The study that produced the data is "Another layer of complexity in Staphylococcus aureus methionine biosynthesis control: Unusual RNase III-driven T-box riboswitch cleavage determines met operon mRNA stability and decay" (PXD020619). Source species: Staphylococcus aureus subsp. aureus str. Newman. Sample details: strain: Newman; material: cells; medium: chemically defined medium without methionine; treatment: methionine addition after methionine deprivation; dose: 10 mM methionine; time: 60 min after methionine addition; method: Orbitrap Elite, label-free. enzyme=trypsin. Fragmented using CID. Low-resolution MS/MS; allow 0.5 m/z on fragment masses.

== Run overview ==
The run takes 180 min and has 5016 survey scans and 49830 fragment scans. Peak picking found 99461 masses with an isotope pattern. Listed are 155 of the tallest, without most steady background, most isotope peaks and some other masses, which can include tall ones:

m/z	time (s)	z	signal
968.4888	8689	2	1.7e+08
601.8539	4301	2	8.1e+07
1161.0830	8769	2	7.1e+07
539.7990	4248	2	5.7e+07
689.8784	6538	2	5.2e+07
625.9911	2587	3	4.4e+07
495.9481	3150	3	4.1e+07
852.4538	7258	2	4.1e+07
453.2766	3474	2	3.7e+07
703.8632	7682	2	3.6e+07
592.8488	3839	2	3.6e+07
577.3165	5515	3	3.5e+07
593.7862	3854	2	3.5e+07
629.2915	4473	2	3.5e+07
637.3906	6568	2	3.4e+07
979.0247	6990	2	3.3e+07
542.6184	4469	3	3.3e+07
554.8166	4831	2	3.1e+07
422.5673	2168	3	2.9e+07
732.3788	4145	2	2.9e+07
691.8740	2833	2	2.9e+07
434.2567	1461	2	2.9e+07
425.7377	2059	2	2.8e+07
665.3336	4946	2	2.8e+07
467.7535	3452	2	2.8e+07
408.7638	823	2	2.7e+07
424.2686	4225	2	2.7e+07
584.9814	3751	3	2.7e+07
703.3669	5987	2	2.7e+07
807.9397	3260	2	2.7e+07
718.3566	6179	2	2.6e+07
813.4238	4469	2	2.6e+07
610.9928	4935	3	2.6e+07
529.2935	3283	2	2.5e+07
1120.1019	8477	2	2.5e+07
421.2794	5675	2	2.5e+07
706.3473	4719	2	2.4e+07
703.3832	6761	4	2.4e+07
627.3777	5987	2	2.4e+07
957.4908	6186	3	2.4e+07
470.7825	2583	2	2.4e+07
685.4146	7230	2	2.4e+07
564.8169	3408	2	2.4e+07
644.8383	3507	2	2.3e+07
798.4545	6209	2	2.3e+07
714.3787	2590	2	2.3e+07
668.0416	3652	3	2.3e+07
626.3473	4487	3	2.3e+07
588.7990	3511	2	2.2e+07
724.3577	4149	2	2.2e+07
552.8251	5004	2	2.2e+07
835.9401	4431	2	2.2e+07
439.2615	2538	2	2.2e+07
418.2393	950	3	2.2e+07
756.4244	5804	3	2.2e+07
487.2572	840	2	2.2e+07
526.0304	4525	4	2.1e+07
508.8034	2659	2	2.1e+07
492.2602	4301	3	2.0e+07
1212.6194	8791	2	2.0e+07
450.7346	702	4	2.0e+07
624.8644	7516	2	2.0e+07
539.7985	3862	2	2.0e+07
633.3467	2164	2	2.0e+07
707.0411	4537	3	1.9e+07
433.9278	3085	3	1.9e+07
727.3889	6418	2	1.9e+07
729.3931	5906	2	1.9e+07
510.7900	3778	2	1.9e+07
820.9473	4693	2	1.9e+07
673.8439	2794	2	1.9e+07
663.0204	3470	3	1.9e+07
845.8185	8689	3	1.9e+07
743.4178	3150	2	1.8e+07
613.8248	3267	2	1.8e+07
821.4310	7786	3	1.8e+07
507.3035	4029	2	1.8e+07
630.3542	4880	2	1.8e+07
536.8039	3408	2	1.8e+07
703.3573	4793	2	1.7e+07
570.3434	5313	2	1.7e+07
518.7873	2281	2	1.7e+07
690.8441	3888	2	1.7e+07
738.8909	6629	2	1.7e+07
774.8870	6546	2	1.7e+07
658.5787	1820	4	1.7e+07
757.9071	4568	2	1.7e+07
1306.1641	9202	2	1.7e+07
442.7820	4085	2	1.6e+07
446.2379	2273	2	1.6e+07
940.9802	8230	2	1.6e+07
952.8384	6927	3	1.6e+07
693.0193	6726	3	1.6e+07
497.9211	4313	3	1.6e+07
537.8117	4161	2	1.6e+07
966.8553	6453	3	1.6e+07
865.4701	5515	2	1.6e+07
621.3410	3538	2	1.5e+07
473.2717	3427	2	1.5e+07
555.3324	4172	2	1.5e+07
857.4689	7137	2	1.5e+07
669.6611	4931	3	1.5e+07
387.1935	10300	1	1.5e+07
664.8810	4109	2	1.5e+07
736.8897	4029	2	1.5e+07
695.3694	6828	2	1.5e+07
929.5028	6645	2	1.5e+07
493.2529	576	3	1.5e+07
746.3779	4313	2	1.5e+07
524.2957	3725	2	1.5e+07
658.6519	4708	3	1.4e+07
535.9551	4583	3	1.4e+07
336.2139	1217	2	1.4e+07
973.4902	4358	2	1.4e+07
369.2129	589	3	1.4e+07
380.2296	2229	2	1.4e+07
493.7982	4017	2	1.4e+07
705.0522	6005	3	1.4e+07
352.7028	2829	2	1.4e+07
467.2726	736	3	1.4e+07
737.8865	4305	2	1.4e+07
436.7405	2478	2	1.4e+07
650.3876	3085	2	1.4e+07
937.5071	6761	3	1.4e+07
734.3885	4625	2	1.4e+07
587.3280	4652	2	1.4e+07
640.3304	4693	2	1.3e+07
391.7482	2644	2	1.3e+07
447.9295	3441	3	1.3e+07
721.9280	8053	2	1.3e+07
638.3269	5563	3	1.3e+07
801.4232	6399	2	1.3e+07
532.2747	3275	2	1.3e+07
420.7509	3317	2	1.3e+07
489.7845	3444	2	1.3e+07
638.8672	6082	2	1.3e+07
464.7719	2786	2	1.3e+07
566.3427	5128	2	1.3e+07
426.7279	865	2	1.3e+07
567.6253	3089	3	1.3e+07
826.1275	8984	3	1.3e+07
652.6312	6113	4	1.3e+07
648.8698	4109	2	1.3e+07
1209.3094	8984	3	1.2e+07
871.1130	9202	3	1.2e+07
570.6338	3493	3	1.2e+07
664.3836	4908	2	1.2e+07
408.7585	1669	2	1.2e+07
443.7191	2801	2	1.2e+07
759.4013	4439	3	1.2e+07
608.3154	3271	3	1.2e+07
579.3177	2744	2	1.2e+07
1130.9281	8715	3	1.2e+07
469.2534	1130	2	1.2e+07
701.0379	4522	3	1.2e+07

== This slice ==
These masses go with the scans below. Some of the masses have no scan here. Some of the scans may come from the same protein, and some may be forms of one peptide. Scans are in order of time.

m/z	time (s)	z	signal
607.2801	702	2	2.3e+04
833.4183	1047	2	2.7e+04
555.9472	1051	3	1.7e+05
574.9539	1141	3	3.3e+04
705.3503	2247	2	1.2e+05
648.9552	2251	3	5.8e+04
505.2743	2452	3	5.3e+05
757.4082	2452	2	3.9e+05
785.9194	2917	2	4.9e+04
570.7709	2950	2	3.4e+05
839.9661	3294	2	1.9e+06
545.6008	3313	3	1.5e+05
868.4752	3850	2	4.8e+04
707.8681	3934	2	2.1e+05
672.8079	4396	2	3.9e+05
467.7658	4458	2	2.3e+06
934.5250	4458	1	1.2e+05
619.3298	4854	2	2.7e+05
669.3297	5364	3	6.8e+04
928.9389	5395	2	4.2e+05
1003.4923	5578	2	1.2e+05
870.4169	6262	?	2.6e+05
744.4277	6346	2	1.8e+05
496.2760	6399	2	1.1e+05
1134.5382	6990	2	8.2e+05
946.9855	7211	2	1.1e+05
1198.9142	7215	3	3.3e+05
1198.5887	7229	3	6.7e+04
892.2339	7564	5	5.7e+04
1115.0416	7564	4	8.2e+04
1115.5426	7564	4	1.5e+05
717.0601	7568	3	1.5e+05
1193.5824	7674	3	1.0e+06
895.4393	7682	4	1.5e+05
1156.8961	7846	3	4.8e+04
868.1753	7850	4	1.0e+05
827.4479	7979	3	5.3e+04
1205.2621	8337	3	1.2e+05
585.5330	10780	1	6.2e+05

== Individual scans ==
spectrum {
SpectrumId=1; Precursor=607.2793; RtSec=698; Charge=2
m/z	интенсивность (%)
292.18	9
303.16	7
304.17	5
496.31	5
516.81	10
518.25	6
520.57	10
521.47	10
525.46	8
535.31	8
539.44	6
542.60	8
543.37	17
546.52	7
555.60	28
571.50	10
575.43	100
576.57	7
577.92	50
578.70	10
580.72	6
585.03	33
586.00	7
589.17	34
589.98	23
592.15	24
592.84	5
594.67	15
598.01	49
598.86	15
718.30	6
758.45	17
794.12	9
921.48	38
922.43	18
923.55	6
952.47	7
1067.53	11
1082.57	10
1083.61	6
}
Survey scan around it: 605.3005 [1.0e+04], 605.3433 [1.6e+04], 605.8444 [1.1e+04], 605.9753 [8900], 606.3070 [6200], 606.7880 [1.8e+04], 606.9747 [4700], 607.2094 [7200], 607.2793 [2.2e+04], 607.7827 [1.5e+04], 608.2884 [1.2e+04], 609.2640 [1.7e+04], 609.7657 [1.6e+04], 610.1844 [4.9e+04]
Matches:
- GM[+15.9949]VREEAYDK - 0.99
From: Adenylosuccinate lyase (purB, Q99SX9)
Peak assignments: 496.31 y4, 589.17 b5, 598.01 p-18^2, 718.30 b6, 952.47 b8, 1067.53 b9

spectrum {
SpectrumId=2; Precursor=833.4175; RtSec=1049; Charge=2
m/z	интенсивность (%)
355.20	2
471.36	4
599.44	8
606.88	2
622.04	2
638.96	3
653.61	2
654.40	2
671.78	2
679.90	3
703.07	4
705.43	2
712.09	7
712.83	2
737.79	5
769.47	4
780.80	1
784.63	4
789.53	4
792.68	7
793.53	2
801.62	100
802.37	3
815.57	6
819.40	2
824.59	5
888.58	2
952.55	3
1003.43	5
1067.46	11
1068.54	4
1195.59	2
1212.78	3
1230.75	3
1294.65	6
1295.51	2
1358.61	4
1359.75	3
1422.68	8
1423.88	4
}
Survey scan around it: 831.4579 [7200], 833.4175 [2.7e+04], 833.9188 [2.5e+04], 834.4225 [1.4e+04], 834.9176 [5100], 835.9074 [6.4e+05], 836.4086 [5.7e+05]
Matches:
- GM[+15.9949]VREEAYDKVQPK - 0.90
From: Adenylosuccinate lyase (purB, Q99SX9)
Peak assignments: 355.20 y3-17, 471.36 y4, 599.44 y5, 789.53 b7, 824.59 p-18^2, 952.55 b8, 1067.46 b9, 1068.54 b9+i, 1195.59 b10, 1294.65 b11, 1295.51 b11+i, 1422.68 b12, 1423.88 b12+i

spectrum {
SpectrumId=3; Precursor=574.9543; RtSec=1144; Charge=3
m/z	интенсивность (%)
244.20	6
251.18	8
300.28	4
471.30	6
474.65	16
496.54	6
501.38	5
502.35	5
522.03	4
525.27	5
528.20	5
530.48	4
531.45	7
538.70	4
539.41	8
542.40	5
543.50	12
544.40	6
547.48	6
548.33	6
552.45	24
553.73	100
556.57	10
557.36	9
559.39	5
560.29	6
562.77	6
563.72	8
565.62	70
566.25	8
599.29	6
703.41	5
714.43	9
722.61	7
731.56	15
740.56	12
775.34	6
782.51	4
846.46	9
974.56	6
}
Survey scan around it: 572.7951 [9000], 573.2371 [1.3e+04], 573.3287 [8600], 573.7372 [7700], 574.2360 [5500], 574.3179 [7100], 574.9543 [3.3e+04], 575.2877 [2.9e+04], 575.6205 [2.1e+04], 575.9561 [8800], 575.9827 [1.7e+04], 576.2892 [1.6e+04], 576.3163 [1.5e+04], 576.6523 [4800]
Relative to scan 2, this peptide measures about 57.02 Da heavier. Shared peaks include scan 2's y4 and y5. Moved by the same mass: that scan's b7 to 846.46.
Matches:
- [+57.0215]-GM[+15.9949]VREEAYDKVQPK - 0.65
From: Adenylosuccinate lyase (purB, Q99SX9), if the peptide is right
Peak assignments: 244.20 y2, 300.28 y5^2, 471.30 y4, 474.65 y8^2, 539.41 y9^2, 553.73 b9-18^2, 562.77 b9^2, 599.29 y5, 714.43 y6, 731.56 y12^2 or b12-18^2, 740.56 b12^2, 775.34 b6, 846.46 b7

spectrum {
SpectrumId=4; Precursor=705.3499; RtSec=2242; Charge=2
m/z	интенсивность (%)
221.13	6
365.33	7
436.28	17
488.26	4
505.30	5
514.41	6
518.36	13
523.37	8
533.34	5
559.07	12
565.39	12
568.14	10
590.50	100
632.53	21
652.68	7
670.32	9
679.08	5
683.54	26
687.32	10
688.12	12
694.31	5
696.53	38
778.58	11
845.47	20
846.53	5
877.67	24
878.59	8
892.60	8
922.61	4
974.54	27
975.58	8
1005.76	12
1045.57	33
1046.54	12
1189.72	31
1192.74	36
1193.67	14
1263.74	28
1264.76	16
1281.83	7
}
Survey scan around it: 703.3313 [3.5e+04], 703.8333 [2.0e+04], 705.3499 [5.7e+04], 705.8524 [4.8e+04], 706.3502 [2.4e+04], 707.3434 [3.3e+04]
Matches:
- TETREVEEAFAK - 0.99
From: Adenylosuccinate lyase (purB, Q99SX9)
Peak assignments: 365.33 y3, 436.28 y4, 488.26 b4, 514.41 b9-18^2, 523.37 b9^2, 565.39 y5, 590.50 y10^2, 632.53 b11^2, 694.31 y6, 696.53 p-18^2, 845.47 b7, 846.53 b7+i, 922.61 y8, 974.54 b8, 975.58 b8+i, 1045.57 b9, 1046.54 b9+i, 1192.74 b10, 1193.67 b10+i, 1263.74 b11, 1264.76 b11+i

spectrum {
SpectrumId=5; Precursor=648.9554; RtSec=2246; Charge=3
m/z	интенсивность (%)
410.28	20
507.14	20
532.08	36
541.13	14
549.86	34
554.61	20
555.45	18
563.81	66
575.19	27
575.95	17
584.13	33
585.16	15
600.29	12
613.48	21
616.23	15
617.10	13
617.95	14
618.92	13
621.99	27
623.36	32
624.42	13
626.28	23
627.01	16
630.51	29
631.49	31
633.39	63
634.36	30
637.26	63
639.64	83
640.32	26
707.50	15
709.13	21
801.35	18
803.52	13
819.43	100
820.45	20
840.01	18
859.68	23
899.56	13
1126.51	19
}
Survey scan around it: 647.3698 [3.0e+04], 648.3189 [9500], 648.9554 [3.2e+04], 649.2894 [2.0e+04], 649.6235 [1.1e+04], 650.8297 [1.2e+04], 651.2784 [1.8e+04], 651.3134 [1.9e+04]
Matches:
- YSREEM[+15.9949]SNIWTDQNR - 0.90
From: Adenylosuccinate lyase (purB, Q99SX9)
Peak assignments: 410.28 y6^2, 507.14 b8^2, 532.08 y4, 563.81 b9^2, 616.23 y5-17, 633.39 y5, 634.36 y5+i, 707.50 b11^2, 801.35 y6-18, 819.43 y6, 820.45 y6+i, 899.56 b7, 1126.51 b9

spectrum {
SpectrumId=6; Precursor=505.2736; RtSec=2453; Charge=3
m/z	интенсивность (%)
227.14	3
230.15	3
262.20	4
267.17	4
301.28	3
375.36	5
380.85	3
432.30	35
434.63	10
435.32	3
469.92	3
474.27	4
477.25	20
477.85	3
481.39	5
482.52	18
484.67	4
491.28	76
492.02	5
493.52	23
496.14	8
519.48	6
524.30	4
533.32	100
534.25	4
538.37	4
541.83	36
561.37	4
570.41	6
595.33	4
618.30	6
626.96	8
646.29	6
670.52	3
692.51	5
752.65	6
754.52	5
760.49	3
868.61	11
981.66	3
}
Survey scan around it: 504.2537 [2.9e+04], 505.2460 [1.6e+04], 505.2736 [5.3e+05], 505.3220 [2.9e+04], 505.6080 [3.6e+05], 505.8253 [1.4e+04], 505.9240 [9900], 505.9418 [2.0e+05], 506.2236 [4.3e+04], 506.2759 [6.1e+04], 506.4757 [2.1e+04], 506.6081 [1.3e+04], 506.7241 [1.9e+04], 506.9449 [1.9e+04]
Matches:
- RNPIGSENITGISR - 0.99
From: Adenylosuccinate lyase (purB, Q99SX9)
Peak assignments: 262.20 y2, 375.36 y3, 380.85 y7^2, 432.30 y4, 434.63 b8^2, 481.39 b4, 482.52 b9-18^2, 491.28 b9^2, 533.32 y5, 534.25 y5+i, 538.37 b5, 541.83 b10^2, 561.37 b11-18^2, 570.41 b11^2, 626.96 b12^2, 754.52 b7, 760.49 y7, 868.61 b8, 981.66 b9

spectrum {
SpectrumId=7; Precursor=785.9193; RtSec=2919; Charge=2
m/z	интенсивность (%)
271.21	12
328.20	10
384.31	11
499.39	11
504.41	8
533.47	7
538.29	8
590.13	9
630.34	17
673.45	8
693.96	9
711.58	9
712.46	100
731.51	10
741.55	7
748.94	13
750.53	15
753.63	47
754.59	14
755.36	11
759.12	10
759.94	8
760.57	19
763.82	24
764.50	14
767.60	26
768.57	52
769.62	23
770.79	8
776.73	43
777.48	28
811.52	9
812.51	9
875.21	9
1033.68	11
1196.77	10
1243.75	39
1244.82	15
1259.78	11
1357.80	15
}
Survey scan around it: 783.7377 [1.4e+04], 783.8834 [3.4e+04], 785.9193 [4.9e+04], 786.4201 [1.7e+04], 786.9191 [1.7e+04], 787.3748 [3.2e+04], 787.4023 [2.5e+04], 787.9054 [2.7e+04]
Matches:
- [+57.0215]-RNPIGSENITGISR - 0.35
From: Adenylosuccinate lyase (purB, Q99SX9), if the peptide is right
Peak assignments: 328.20 b2, 533.47 y5, 538.29 b4, 760.57 y7, 776.73 p-18^2, 811.52 b7, 1033.68 y10, 1196.77 b11, 1243.75 y12, 1244.82 y12+i, 1357.80 y13

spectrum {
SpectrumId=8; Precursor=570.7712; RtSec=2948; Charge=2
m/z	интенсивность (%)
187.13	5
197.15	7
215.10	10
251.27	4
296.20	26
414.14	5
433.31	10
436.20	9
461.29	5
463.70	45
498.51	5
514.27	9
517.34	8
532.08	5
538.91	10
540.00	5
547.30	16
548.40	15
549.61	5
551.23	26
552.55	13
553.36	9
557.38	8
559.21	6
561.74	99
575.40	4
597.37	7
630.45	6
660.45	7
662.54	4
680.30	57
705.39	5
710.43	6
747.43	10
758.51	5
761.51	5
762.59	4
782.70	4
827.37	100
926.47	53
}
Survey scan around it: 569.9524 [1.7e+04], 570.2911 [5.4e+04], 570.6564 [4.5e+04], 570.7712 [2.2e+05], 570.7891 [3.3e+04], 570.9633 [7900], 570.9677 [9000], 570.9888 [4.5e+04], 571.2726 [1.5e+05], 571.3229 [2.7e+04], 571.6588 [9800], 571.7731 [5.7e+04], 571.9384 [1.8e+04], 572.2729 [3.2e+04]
Matches:
- LTVFEDNM[+15.9949]R - 0.99
From: Adenylosuccinate lyase (purB, Q99SX9)
Peak assignments: 187.13 a2, 197.15 b2-18, 215.10 b2, 296.20 b3-18, 414.14 y6^2, 433.31 a4, 436.20 y3, 461.29 b4, 463.70 y7^2, 514.27 y8^2, 551.23 y4, 561.74 p-18^2, 680.30 y5, 705.39 b6, 827.37 y6, 926.47 y7

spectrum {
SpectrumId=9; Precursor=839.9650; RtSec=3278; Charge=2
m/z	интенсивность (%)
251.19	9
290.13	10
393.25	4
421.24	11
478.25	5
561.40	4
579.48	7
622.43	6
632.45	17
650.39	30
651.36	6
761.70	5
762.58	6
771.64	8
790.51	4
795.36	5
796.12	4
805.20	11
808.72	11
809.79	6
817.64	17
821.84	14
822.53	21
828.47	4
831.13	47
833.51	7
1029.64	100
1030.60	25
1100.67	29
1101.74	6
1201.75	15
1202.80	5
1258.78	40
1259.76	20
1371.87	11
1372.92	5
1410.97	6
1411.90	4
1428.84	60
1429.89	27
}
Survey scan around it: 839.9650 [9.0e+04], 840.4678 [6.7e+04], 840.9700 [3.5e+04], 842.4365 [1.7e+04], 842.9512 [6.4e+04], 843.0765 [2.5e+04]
Matches:
- HLGIGTAPVSTQTLQR - 0.99
From: Adenylosuccinate lyase (purB, Q99SX9)
Peak assignments: 251.19 b2, 290.13 b3-18, 393.25 a4, 421.24 b4, 478.25 b5, 561.40 b6-18, 579.48 b6, 622.43 a7, 632.45 b7-18, 650.39 b7, 651.36 b7+i, 762.58 y15-18^2, 771.64 y15^2, 828.47 b9-18, 831.13 p-18^2, 833.51 y7, 1029.64 y9, 1030.60 y9+i, 1100.67 y10, 1101.74 y10+i, 1201.75 y11, 1202.80 y11+i, 1258.78 y12, 1259.76 y12+i, 1371.87 y13, 1372.92 y13+i, 1410.97 y14-18, 1428.84 y14, 1429.89 y14+i

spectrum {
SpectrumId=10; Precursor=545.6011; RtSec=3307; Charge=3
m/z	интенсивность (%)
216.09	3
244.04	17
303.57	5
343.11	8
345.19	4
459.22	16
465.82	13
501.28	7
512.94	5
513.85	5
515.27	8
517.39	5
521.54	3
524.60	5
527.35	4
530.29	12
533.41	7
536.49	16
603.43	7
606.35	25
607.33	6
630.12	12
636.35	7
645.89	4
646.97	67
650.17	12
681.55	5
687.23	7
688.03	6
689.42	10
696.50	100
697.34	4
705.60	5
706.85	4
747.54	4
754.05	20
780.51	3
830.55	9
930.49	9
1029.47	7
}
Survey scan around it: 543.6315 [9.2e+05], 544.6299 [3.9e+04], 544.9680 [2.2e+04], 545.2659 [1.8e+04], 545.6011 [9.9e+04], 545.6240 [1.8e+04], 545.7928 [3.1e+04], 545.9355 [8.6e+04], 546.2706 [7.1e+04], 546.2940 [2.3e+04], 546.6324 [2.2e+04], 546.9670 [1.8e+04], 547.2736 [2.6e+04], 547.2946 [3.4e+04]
Matches:
- [+57.0215]-ADVSNRDDVFNAVR - 0.80
From: Diacetyl reductase [(S)-acetoin forming] (butA, P66775), if the peptide is right
Peak assignments: 216.09 a2, 244.04 b2, 303.57 y5^2, 343.11 b3, 345.19 y3, 459.22 y4, 465.82 b8^2, 515.27 b9^2, 603.43 y10^2, 606.35 y5, 607.33 y5+i, 645.89 b11^2, 646.97 y11^2, 681.55 b12^2, 696.50 y12^2, 754.05 y13^2, 930.49 b8, 1029.47 b9

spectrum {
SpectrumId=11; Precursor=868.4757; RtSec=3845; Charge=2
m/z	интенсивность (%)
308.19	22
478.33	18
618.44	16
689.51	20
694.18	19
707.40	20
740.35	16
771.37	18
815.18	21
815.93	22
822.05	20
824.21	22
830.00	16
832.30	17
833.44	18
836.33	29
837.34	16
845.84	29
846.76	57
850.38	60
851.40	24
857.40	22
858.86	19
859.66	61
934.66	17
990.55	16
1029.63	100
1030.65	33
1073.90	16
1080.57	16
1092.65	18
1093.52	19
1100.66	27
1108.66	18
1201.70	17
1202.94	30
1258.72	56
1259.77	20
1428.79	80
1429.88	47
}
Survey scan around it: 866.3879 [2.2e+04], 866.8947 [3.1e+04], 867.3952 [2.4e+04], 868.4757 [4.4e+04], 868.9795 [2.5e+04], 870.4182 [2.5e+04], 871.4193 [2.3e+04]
Matches:
- H[+57.0215]LGIGTAPVSTQTLQR - 0.45
- [+57.0215]-HLGIGTAPVSTQTLQR - 0.45
From: Adenylosuccinate lyase (purB, Q99SX9)
Peak assignments (best match): 308.19 b2, 478.33 b4, 618.44 b6-18, 689.51 b7-18, 707.40 b7, 771.37 y15^2, 833.44 y7, 859.66 p-18^2, 990.55 b10, 1029.63 y9, 1030.65 y9+i, 1100.66 y10, 1201.70 y11, 1258.72 y12, 1259.77 y12+i, 1428.79 y14, 1429.88 y14+i

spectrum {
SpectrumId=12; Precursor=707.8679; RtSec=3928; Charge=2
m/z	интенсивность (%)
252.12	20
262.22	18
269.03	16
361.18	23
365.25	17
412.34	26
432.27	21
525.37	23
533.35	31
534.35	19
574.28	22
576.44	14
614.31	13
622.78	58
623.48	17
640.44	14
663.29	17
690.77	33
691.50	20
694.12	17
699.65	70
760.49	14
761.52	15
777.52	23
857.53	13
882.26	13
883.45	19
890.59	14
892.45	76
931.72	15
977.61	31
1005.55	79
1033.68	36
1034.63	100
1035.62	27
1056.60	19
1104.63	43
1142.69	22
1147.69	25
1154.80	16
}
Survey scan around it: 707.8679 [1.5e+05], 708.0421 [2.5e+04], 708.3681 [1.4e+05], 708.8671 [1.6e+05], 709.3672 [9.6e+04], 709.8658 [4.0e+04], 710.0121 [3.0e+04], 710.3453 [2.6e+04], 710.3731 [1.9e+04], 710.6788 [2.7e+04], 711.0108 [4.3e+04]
Compared with scan 6, the neutral mass is about 99.08 Da lighter. Recurring here: scan 6's y2, y4, y5 and y7. Moved by the same mass: scan 6's b9 to 882.26 (b8 here).
Matches:
- [+57.0215]-NPIGSENITGISR - 0.60
From: Adenylosuccinate lyase (purB, Q99SX9), if the peptide is right
Peak assignments: 252.12 b2-17, 262.22 y2, 269.03 b2, 365.25 b3-17, 432.27 y4, 533.35 y5, 622.78 y12^2, 760.49 y7, 882.26 b8, 1033.68 y10

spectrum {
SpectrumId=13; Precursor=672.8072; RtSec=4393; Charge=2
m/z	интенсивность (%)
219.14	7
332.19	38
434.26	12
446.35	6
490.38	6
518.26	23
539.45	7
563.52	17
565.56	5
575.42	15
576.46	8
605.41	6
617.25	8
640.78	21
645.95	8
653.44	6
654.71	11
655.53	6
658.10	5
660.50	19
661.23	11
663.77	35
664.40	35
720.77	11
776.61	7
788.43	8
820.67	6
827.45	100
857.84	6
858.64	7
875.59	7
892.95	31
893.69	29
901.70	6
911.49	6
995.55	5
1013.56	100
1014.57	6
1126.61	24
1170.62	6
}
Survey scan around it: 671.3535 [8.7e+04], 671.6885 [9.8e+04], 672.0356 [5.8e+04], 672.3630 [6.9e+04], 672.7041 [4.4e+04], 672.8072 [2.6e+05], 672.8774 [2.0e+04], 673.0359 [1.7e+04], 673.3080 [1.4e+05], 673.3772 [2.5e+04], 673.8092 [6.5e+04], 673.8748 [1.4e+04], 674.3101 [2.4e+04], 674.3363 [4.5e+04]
Matches:
- M[+15.9949]ALWYTEMQR - 0.99
From: Adenylosuccinate lyase (purB, Q99SX9)
Peak assignments: 219.14 b2, 332.19 b3, 434.26 y3, 490.38 a4, 518.26 b4, 563.52 y4, 653.44 a5, 663.77 p-18^2, 664.40 y5, 827.45 y6, 911.49 b7, 995.55 y7-18, 1013.56 y7, 1126.61 y8, 1170.62 b9

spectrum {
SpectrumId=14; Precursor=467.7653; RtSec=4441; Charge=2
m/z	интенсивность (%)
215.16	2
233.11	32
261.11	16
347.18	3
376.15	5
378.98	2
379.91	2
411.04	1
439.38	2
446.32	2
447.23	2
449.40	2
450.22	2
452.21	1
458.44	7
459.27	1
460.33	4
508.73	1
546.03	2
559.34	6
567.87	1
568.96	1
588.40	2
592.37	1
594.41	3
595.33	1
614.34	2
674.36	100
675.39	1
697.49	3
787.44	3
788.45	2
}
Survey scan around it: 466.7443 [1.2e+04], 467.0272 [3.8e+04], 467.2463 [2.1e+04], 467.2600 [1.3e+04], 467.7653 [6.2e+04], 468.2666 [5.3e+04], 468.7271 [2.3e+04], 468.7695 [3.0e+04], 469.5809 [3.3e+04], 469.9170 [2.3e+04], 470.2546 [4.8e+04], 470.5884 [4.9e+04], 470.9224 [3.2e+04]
Matches:
- FIDVLAEK - 0.99
From: Adenylosuccinate lyase (purB, Q99SX9)
Peak assignments: 233.11 a2, 261.11 b2, 347.18 y3, 376.15 b3, 447.23 a4, 460.33 y4, 559.34 y5, 588.40 b5, 674.36 y6, 675.39 y6+i, 787.44 y7

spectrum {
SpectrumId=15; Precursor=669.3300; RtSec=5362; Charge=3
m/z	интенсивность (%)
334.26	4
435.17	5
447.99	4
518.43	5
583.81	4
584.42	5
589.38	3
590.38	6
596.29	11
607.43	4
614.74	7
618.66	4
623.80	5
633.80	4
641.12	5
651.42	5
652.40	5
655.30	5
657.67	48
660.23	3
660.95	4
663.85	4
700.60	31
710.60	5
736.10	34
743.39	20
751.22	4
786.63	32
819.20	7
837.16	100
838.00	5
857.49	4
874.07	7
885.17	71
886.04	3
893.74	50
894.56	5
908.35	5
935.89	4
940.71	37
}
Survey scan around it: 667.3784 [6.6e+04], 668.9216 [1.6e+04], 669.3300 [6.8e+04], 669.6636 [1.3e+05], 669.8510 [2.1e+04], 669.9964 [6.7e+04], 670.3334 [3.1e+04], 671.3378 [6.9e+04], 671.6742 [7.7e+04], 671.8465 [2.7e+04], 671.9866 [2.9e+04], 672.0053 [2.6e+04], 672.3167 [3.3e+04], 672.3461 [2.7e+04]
Matches:
- GYITTAYENVPLWH[+57.0215]ER - 0.30
- GYITTAYENVPLWHE[+57.0215]R - 0.05
From: Adenylosuccinate lyase (purB, Q99SX9), if the peptide is right
Peak assignments (best match): 334.26 b3, 435.17 b4, 589.38 b6-18, 596.29 y14^3 or b11-18^2, 607.43 b6, 700.60 y10^2, 736.10 y11^2, 786.63 y12^2, 837.16 y13^2, 893.74 y14^2

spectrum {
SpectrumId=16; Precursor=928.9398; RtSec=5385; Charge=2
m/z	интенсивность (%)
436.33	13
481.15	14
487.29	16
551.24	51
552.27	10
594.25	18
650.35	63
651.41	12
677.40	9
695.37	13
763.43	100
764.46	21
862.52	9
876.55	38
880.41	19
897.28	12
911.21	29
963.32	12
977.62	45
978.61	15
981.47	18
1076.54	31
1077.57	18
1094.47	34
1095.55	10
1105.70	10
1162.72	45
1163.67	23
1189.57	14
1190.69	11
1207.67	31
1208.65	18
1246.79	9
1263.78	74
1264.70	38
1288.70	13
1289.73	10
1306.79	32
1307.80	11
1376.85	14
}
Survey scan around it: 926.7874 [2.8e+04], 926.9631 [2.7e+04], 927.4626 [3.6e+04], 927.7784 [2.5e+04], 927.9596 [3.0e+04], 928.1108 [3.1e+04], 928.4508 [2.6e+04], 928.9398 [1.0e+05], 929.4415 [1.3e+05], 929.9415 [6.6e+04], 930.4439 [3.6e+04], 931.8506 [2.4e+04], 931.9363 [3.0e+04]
Matches:
- DSDYITGQTIIVDGGM[+15.9949]R - 0.99
From: Diacetyl reductase [(S)-acetoin forming] (butA, P66775)
Peak assignments: 436.33 y4, 481.15 b4, 551.24 y5, 552.27 y5+i, 594.25 b5, 650.35 y6, 651.41 y6+i, 677.40 b6-18, 695.37 b6, 763.43 y7, 764.46 y7+i, 862.52 y16-18^2 or b8-18, 876.55 y8, 880.41 b8, 977.62 y9, 978.61 y9+i, 981.47 b9, 1076.54 b10-18, 1094.47 b10, 1095.55 b10+i, 1105.70 y10, 1162.72 y11, 1163.67 y11+i, 1189.57 b11-18, 1190.69 b11-18+i, 1207.67 b11, 1208.65 b11+i, 1263.78 y12, 1264.70 y12+i, 1288.70 b12-18, 1289.73 b12-18+i, 1306.79 b12, 1307.80 b12+i, 1376.85 y13

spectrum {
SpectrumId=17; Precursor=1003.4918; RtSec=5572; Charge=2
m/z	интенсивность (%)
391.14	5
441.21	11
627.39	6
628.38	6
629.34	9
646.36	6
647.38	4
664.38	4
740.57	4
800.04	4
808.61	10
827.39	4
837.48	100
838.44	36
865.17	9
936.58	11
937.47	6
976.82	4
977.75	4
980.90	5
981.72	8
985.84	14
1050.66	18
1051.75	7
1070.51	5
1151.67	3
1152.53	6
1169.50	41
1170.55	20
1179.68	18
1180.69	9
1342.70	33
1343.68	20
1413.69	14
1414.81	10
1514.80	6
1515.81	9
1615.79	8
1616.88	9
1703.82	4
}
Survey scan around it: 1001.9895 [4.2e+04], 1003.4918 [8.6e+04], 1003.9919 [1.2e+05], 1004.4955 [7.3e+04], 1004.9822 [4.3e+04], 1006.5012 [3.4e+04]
Matches:
- [+57.0215]-GYITTAYENVPLWHER - 0.70
From: Adenylosuccinate lyase (purB, Q99SX9), if the peptide is right
Peak assignments: 391.14 b3, 441.21 y3, 627.39 y4, 646.36 b6-18, 664.38 b6, 740.57 y5, 808.61 y13^2, 827.39 b7, 837.48 y6, 838.44 y6+i, 865.17 y14^2, 936.58 y7, 937.47 y7+i, 1050.66 y8, 1051.75 y8+i, 1070.51 b9, 1151.67 b10-18, 1152.53 b10-17, 1169.50 b10, 1170.55 b10+i, 1179.68 y9, 1180.69 y9+i, 1342.70 y10, 1343.68 y10+i, 1413.69 y11, 1414.81 y11+i, 1514.80 y12, 1615.79 y13, 1616.88 y13+i

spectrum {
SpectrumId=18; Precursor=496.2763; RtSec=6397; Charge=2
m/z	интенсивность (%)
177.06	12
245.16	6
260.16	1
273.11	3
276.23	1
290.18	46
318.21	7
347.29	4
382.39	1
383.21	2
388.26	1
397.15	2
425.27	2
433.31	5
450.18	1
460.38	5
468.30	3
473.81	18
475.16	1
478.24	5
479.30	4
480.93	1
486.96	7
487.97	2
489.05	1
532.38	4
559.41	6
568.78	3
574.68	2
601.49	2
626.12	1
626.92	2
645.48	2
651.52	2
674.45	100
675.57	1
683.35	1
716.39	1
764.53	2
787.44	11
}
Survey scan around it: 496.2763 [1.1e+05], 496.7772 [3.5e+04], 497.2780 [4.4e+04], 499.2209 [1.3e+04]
Against scan 14, the neutral mass is about 57.02 Da heavier. Recurring here: that scan's y3, y4, y5, y6 and y7. Shifted by that mass: scan 14's b2 to 318.21, b3 to 433.31, b5 to 645.48.
Matches:
- [+57.0215]-FIDVLAEK - 0.85
From: Adenylosuccinate lyase (purB, Q99SX9)
Peak assignments: 177.06 a1, 276.23 y2, 290.18 a2, 318.21 b2, 347.29 y3, 433.31 b3, 460.38 y4, 532.38 b4, 559.41 y5, 645.48 b5, 674.45 y6, 675.57 y6+i, 787.44 y7

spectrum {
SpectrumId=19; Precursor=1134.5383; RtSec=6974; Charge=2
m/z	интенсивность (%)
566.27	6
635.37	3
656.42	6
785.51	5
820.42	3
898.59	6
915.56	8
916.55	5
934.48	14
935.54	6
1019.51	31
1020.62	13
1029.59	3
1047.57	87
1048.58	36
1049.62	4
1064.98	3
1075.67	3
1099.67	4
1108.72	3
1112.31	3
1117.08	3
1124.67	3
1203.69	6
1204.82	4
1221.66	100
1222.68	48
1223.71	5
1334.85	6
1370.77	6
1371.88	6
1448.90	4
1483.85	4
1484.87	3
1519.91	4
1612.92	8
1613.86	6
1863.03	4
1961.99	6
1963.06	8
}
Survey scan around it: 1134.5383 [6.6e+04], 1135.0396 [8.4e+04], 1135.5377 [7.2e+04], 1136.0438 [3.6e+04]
Matches:
- M[+15.9949]S[-18.0106]GAVGTFANIPPEIESYVC[+57.0215]K - 0.45
- M[+15.9949]SGAVGT[-18.0106]FANIPPEIESYVC[+57.0215]K - 0.40
From: Adenylosuccinate lyase (purB, Q99SX9)
Peak assignments (best match): 656.42 y5, 785.51 y6, 820.42 b9, 898.59 y7, 934.48 b10, 935.54 b10+i, 1029.59 b11-18, 1047.57 b11, 1048.58 b11+i, 1124.67 y9, 1203.69 y10-18, 1204.82 y10-18+i, 1221.66 y10, 1222.68 y10+i, 1334.85 y11, 1370.77 b14, 1371.88 b14+i, 1448.90 y12, 1483.85 b15, 1484.87 b15+i, 1519.91 y13, 1612.92 b16, 1613.86 b16+i, 1863.03 b18, 1961.99 b19, 1963.06 b19+i

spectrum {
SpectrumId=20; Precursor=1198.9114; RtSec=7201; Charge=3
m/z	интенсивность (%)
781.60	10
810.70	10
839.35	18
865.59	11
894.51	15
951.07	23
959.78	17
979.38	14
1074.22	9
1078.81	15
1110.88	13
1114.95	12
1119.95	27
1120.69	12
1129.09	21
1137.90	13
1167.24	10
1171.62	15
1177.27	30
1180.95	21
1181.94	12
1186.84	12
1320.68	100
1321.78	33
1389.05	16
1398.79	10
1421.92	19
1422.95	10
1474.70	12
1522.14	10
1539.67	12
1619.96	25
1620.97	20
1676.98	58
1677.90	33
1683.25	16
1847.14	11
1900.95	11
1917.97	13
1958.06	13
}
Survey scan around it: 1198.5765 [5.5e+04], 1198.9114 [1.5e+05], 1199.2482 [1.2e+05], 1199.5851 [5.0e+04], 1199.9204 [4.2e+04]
Matches:
- QTAAQFGDFHVM[+15.9949]VNN[+0.9840]AGLGPTTPIDTITEEQFK - 0.35
- QTAAQFGDFHVM[+15.9949]VN[+0.9840]NAGLGPTTPIDTITEEQFK - 0.25
- QTAAQFGDFHVM[+15.9949]VNNAGLGPTTPIDTITEEQFK isolated at M+1 - 0.05
From: Diacetyl reductase [(S)-acetoin forming] (butA, P66775), if the peptide is right
Peak assignments (best match): 781.60 y6, 810.70 y14^2, 839.35 y15^2 or b15^2, 894.51 y7, 959.78 y18^2, 1074.22 y20^2, 1078.81 b21-18^2, 1110.88 y9, 1129.09 b22-18^2, 1186.84 b23^2, 1320.68 y11, 1321.78 y11+i, 1389.05 y25^2, 1398.79 b27-18^2, 1421.92 y12, 1422.95 y12+i, 1474.70 y27^2, 1619.96 y14, 1620.97 y14+i, 1676.98 y15, 1683.25 y31^2, 1847.14 y17, 1900.95 b18-18 or y18-17, 1917.97 y18, 1958.06 b19-18

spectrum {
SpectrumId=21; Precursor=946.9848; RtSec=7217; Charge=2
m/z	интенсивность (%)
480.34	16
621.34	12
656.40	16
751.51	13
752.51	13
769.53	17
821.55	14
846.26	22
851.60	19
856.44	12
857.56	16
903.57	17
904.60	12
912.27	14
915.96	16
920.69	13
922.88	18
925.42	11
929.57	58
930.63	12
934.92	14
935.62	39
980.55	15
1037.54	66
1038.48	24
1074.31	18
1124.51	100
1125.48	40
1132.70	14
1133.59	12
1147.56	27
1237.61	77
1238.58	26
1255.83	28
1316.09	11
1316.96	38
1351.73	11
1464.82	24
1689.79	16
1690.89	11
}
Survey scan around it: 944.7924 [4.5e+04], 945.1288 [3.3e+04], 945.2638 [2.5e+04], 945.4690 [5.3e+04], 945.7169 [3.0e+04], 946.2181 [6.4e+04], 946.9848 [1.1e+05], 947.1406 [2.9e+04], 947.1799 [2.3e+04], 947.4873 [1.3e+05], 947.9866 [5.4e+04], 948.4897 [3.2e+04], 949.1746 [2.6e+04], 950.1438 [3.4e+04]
Matches:
- TTLLNILSGEDQQFEGK - 0.99
From: ABC transporter, ATP-binding protein (NWMN_0688, A0A0H3K7H8)
Peak assignments: 480.34 y4, 656.40 b6, 751.51 b7-18, 752.51 b7-17, 769.53 b7, 846.26 y15^2, 851.60 y7, 856.44 b8, 980.55 y8, 1037.54 y9, 1038.48 y9+i, 1124.51 y10, 1125.48 y10+i, 1237.61 y11, 1238.58 y11+i, 1464.82 y13, 1689.79 b15, 1690.89 y15

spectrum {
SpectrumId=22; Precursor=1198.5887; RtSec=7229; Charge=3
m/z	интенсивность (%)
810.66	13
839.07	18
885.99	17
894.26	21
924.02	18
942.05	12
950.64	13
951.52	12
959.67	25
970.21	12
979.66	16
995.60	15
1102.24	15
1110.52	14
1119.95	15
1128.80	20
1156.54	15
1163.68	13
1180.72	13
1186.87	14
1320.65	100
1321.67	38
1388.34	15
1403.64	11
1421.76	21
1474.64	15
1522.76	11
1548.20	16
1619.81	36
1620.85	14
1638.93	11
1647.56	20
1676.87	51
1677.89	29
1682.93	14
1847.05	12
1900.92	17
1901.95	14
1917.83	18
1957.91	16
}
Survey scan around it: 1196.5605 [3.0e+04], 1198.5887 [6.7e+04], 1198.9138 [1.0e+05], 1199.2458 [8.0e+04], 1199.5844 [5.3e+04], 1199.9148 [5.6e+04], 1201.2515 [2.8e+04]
Matches:
- QTAAQFGDFHVM[+15.9949]VNNAGLGPTTPIDTITEEQFK - 0.90
From: Diacetyl reductase [(S)-acetoin forming] (butA, P66775)
Peak assignments: 810.66 y14^2, 839.07 b15^2 or y15^2, 894.26 y7 or b17-18^2, 924.02 y17^2, 950.64 b18-18^2 or y18-18^2, 959.67 y18^2 or b18^2, 995.60 y8, 1110.52 y9, 1128.80 b22-18^2, 1320.65 y11, 1321.67 y11+i, 1388.34 y25^2, 1403.64 y12-18, 1421.76 y12, 1474.64 y27^2, 1522.76 y13, 1548.20 y28^2, 1619.81 y14, 1620.85 y14+i, 1647.56 y30^2, 1676.87 y15, 1677.89 y15+i, 1682.93 y31^2, 1847.05 y17, 1900.92 y18-17 or b18-17, 1917.83 b18 or y18

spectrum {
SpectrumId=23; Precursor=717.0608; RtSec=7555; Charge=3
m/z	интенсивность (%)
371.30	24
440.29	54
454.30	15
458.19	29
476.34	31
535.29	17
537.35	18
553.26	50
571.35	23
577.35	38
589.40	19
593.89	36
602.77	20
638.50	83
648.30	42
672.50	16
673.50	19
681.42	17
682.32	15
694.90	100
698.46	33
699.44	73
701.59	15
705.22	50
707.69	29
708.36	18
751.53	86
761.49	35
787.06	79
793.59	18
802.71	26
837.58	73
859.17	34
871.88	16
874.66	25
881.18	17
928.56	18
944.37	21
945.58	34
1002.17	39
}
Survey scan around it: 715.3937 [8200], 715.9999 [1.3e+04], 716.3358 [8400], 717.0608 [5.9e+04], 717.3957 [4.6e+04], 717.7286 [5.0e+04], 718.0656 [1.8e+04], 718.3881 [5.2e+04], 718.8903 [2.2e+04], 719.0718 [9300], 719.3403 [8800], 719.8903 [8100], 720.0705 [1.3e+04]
Matches:
- DRHAYYIATLALIATSLEK - 0.99
From: Adenylosuccinate lyase (purB, Q99SX9)
Peak assignments: 371.30 y3-18, 476.34 y4, 537.35 b9-18^2, 571.35 y11-18^2, 577.35 y5, 602.77 b10^2, 638.50 b11^2, 648.30 y6, 672.50 y13^2, 694.90 b12^2, 751.53 b13^2, 761.49 y7, 787.06 b14^2, 837.58 b15^2, 874.66 y8, 881.18 b16^2, 928.56 b17-18^2 or y9-17, 945.58 y9, 1002.17 b18^2

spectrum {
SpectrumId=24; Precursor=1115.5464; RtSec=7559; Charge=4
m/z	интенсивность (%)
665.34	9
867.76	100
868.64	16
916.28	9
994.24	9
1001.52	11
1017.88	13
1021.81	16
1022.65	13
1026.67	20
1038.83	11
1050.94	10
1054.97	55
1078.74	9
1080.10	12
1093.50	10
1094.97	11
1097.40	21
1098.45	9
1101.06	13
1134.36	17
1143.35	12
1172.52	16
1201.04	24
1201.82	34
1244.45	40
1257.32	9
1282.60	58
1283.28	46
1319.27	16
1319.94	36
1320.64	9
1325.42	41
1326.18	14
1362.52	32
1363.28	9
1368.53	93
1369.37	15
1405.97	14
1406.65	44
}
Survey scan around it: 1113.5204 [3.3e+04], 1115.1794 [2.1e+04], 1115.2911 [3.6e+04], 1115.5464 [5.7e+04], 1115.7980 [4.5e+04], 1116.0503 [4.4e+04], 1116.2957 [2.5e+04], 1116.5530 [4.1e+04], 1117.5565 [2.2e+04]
Matches:
- ELIEQDESITSVLTKEELDEC[+57.0215]FDPKHHLNQVDTIFER isolated at M+2 - 0.75
- ELIEQDESITSVLTKEELDEC[+57.0215]FDPKHHLN[+0.9840]QVDTIFER isolated at M+1 - 0.10
From: Adenylosuccinate lyase (purB, Q99SX9)
Peak assignments (best match): 665.34 y5, 867.76 y14^2, 1038.83 y25^3, 1201.04 y19^2 or y30^3, 1257.32 y20^2, 1282.60 y32^3, 1325.42 y33^3, 1362.52 b23^2, 1405.97 y35^3

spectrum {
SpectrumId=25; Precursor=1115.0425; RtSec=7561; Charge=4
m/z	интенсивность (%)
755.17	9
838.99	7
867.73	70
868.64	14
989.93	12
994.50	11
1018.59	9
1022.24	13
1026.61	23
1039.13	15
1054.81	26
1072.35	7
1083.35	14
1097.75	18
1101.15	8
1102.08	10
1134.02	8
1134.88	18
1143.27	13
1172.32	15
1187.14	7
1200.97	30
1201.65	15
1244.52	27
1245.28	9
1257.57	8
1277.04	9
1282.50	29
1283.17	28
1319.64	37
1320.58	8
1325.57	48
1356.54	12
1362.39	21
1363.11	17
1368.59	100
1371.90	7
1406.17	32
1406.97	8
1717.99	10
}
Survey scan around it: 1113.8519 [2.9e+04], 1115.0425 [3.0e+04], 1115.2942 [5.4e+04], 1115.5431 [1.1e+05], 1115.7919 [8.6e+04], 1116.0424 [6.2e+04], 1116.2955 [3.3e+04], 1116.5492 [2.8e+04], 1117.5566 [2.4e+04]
Matches:
- ELIEQDESITSVLTKEELDEC[+57.0215]FDPKHHLNQVDTIFER - 0.90
From: Adenylosuccinate lyase (purB, Q99SX9)
Peak assignments: 755.17 y12^2, 867.73 y14^2, 1143.27 y18^2, 1200.97 y19^2 or y30^3, 1257.57 y20^2, 1282.50 y32^3, 1363.11 b23^2, 1371.90 y11, 1406.17 y35^3

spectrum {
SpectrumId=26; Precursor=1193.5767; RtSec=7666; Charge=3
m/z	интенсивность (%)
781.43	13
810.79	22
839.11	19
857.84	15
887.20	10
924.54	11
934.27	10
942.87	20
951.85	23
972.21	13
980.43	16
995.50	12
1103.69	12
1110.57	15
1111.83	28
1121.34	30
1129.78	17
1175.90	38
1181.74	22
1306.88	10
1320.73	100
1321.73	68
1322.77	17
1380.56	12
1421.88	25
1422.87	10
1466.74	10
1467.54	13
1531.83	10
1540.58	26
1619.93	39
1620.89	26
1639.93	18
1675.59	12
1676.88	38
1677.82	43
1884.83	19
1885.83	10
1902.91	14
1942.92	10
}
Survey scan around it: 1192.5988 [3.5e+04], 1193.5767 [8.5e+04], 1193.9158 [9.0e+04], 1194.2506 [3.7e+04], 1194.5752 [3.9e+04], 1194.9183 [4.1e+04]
Matches:
- QTAAQFGDFHVMVN[+0.9840]NAGLGPTTPIDTITEEQFK - 0.40
- QTAAQFGDFHVMVNN[+0.9840]AGLGPTTPIDTITEEQFK - 0.40
From: Diacetyl reductase [(S)-acetoin forming] (butA, P66775), if the peptide is right
Peak assignments (best match): 781.43 y6, 839.11 y15^2, 951.85 b18^2, 980.43 b19^2, 995.50 y8, 1103.69 b10, 1110.57 y9, 1121.34 b22-18^2, 1320.73 y11, 1321.73 y11+i, 1380.56 y25^2, 1421.88 y12, 1422.87 y12+i, 1466.74 y27^2, 1540.58 y28^2, 1619.93 y14, 1620.89 y14+i, 1639.93 y30^2, 1675.59 y31^2, 1676.88 y15, 1677.82 y15+i, 1902.91 b18, 1942.92 b19-17

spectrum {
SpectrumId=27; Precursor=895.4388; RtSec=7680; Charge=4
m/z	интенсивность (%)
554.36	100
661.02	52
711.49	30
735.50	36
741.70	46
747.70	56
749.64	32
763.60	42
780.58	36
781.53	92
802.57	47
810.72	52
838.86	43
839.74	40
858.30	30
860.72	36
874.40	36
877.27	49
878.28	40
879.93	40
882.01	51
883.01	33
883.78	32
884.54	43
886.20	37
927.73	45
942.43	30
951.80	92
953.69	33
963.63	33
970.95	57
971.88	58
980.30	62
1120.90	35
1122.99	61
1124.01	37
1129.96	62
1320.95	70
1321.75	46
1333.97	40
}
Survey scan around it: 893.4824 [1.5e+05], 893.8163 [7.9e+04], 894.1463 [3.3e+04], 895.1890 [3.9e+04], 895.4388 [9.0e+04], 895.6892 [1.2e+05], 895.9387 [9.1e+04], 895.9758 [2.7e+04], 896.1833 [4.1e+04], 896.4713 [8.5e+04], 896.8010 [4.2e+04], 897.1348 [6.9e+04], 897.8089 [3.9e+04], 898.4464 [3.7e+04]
Matches:
- QTAAQFGDFHVMVNNAGLGPTTPIDTITEEQFK isolated at M+1 - 0.45
- Q[+0.9840]TAAQFGDFHVMVNNAGLGPTTPIDTITEEQFK - 0.05
From: Diacetyl reductase [(S)-acetoin forming] (butA, P66775), if the peptide is right
Peak assignments (best match): 781.53 y6, 951.80 b18^2, 980.30 b19^2, 1129.96 b22^2, 1320.95 y11, 1321.75 y11+i, 1333.97 b12 or b26-18^2

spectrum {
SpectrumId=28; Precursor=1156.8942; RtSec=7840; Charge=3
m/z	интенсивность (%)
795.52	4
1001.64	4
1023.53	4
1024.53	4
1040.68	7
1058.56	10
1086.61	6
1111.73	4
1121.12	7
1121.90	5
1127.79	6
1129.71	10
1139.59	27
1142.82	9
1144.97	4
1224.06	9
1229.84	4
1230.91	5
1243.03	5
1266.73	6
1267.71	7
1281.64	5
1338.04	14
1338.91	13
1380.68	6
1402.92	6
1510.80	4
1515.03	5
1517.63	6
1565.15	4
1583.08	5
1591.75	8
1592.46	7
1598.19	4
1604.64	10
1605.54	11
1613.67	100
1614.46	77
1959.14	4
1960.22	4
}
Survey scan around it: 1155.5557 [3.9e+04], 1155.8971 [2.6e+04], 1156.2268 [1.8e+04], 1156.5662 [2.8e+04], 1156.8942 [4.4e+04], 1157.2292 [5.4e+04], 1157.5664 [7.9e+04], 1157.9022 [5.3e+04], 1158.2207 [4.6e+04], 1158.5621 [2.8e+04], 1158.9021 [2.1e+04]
Matches:
- TPFRELIEQDESITSVLTKEELDEC[+57.0215]FDPK - 0.60
From: Adenylosuccinate lyase (purB, Q99SX9), if the peptide is right
Peak assignments: 795.52 y6, 1023.53 y8, 1111.73 y19-18^2, 1224.06 b21^2, 1229.84 b10, 1281.64 y10, 1338.04 b23^2, 1510.80 y12, 1604.64 b27-18^2 or b27-17^2, 1613.67 b27^2, 1959.14 b17, 1960.22 b17+i

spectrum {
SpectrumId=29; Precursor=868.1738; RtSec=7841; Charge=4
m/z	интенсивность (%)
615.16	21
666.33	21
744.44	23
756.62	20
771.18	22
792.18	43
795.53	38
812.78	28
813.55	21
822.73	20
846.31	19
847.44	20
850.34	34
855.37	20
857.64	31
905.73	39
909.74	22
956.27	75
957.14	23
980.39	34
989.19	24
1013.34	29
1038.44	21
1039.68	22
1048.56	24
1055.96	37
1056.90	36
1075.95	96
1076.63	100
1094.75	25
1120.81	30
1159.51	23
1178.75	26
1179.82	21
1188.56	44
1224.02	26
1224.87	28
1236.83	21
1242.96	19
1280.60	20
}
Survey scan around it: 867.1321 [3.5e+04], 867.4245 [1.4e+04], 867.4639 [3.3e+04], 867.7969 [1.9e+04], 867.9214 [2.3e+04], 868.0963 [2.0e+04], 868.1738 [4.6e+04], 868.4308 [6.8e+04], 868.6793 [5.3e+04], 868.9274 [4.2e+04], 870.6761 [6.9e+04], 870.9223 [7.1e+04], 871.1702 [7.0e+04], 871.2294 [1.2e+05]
Matches:
- TPFRELIEQDESITSVLTKEELDEC[+57.0215]FDPK isolated at M+1 - 0.75
- TPFRELIEQ[+0.9840]DESITSVLTKEELDEC[+57.0215]FDPK - 0.05
From: Adenylosuccinate lyase (purB, Q99SX9), if the peptide is right
Peak assignments (best match): 666.33 y5, 744.44 b6, 795.53 y6, 812.78 y13^2, 857.64 b7, 905.73 y15^2, 956.27 y16^2, 980.39 b17^2, 1055.96 y18^2, 1094.75 b19^2, 1120.81 y19^2, 1159.51 b20^2, 1224.02 b21^2, 1280.60 b22^2

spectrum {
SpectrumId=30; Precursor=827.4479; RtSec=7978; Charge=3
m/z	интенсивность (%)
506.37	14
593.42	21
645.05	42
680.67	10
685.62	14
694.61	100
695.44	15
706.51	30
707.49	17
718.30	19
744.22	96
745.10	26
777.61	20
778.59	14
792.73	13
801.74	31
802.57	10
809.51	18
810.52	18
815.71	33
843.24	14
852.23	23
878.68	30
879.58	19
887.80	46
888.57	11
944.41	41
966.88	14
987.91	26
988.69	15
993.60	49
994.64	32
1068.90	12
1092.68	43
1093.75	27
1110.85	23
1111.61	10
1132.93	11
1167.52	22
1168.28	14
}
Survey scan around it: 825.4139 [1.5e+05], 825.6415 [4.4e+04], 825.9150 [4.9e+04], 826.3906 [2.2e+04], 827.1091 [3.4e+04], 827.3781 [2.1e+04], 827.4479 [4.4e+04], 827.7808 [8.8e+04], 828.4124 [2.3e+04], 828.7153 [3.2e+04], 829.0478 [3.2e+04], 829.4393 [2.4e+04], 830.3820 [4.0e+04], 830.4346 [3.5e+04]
Matches:
- KWVHYGLTSTDVVDTALSFVIK isolated at M+1 - 0.90
From: Adenylosuccinate lyase (purB, Q99SX9)
Peak assignments: 506.37 y4, 593.42 y5, 645.05 b11^2, 685.62 b12-18^2, 694.61 b12^2, 706.51 y6, 707.49 y6+i, 744.22 b13^2, 777.61 y7, 801.74 b14^2, 852.23 b15^2, 878.68 y8 or b16-18^2, 887.80 b16^2, 944.41 b17^2, 993.60 y9, 994.64 y9+i, 1092.68 y10, 1093.75 y10+i, 1110.85 b20^2

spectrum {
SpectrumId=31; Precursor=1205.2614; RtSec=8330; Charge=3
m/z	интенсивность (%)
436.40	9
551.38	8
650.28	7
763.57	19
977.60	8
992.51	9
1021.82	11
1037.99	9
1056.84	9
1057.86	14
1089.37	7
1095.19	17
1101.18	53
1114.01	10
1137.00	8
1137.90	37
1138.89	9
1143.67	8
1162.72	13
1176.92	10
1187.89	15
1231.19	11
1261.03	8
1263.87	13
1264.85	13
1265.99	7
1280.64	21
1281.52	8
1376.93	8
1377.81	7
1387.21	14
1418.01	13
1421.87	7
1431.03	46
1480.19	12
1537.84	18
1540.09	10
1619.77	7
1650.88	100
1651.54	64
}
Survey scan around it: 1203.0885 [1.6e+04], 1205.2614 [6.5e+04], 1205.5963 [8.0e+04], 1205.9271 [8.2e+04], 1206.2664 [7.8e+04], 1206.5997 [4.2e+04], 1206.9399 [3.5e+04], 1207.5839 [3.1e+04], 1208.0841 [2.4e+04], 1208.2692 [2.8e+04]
Against scan 16, this peptide measures about 1756.90 Da heavier. Recurring here: that scan's y4, y5, y6, y7, y9, y11, y12 and y13.
Matches:
- VSQPEDVSNVVSFLAGKDSDYITGQTIIVDGGM[+15.9949]R - 0.90
From: Diacetyl reductase [(S)-acetoin forming] (butA, P66775)
Peak assignments: 436.40 y4, 551.38 y5, 650.28 y6, 763.57 y7, 977.60 y9, 1021.82 y19^2, 1037.99 b20^2, 1114.01 y21^2, 1143.67 y32^3, 1162.72 y11, 1263.87 y12, 1264.85 y12+i, 1376.93 y13, 1480.19 y28^2, 1540.09 y14

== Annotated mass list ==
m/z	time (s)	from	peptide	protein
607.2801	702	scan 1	GM[+15.9949]VREEAYDK	purB
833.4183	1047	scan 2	GM[+15.9949]VREEAYDKVQPK	purB
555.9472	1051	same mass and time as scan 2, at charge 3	GM[+15.9949]VREEAYDKVQPK	purB
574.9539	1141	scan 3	[+57.0215]-GM[+15.9949]VREEAYDKVQPK (uncertain)	purB, if the peptide is right
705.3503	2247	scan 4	TETREVEEAFAK	purB
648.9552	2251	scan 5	YSREEM[+15.9949]SNIWTDQNR	purB
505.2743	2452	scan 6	RNPIGSENITGISR	purB
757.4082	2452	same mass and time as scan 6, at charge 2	RNPIGSENITGISR	purB
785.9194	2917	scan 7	[+57.0215]-RNPIGSENITGISR (only a guess)	purB, if the peptide is right
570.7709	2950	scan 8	LTVFEDNM[+15.9949]R	purB
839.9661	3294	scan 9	HLGIGTAPVSTQTLQR	purB
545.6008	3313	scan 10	[+57.0215]-ADVSNRDDVFNAVR (uncertain)	butA, if the peptide is right
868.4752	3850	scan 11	H[+57.0215]LGIGTAPVSTQTLQR (site uncertain)	purB
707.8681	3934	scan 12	[+57.0215]-NPIGSENITGISR (uncertain)	purB, if the peptide is right
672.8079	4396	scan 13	M[+15.9949]ALWYTEMQR	purB
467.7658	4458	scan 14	FIDVLAEK	purB
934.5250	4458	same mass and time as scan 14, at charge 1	FIDVLAEK	purB
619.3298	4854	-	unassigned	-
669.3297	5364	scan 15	GYITTAYENVPLWH[+57.0215]ER (only a guess)	purB, if the peptide is right
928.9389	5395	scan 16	DSDYITGQTIIVDGGM[+15.9949]R	butA
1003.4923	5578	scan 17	[+57.0215]-GYITTAYENVPLWHER (uncertain)	purB, if the peptide is right
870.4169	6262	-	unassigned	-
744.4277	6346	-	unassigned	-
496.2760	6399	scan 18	[+57.0215]-FIDVLAEK	purB
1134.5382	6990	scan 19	M[+15.9949]S[-18.0106]GAVGTFANIPPEIESYVC[+57.0215]K (site uncertain)	purB
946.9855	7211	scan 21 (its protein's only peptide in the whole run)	TTLLNILSGEDQQFEGK	ABC transporter, ATP-binding protein (A0A0H3K7H8) (rests on one peptide)
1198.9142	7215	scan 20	QTAAQFGDFHVM[+15.9949]VNN[+0.9840]AGLGPTTPIDTITEEQFK (only a guess)	butA, if the peptide is right
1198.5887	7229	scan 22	QTAAQFGDFHVM[+15.9949]VNNAGLGPTTPIDTITEEQFK	butA
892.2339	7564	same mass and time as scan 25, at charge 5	ELIEQDESITSVLTKEELDEC[+57.0215]FDPKHHLNQVDTIFER	purB
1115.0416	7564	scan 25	ELIEQDESITSVLTKEELDEC[+57.0215]FDPKHHLNQVDTIFER	purB
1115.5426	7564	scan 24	ELIEQDESITSVLTKEELDEC[+57.0215]FDPKHHLNQVDTIFER isolated at M+2 (uncertain)	purB
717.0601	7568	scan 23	DRHAYYIATLALIATSLEK	purB
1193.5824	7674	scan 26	QTAAQFGDFHVMVN[+0.9840]NAGLGPTTPIDTITEEQFK (only a guess)	butA, if the peptide is right
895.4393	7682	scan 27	QTAAQFGDFHVMVNNAGLGPTTPIDTITEEQFK isolated at M+1 (only a guess)	butA, if the peptide is right
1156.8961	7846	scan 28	TPFRELIEQDESITSVLTKEELDEC[+57.0215]FDPK (uncertain)	purB, if the peptide is right
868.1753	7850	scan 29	TPFRELIEQDESITSVLTKEELDEC[+57.0215]FDPK isolated at M+1 (uncertain)	purB, if the peptide is right
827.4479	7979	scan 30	KWVHYGLTSTDVVDTALSFVIK isolated at M+1	purB
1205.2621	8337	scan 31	VSQPEDVSNVVSFLAGKDSDYITGQTIIVDGGM[+15.9949]R	butA
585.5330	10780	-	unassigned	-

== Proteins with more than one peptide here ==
- Scans 1, 2, 4, 5, 6, 8, 9, 11, 13, 14, 18, 19, 23, 24, 25 and 30: 13 peptides of Adenylosuccinate lyase (purB, Q99SX9). These scans cover residues 5-19, 86-107, 120-127, 154-163, 180-235, 246-257, 269-282, 334-342, 365-378 and 391-427 of its 431 residues. Scans 3, 7, 12, 15, 17, 28 and 29 may belong here too.
- Scans 16, 22 and 31: 3 peptides of Diacetyl reductase [(S)-acetoin forming] (butA, P66775). These scans cover residues 74-106 and 223-256 of its 258 residues. Scans 10, 20, 26 and 27 may belong here too.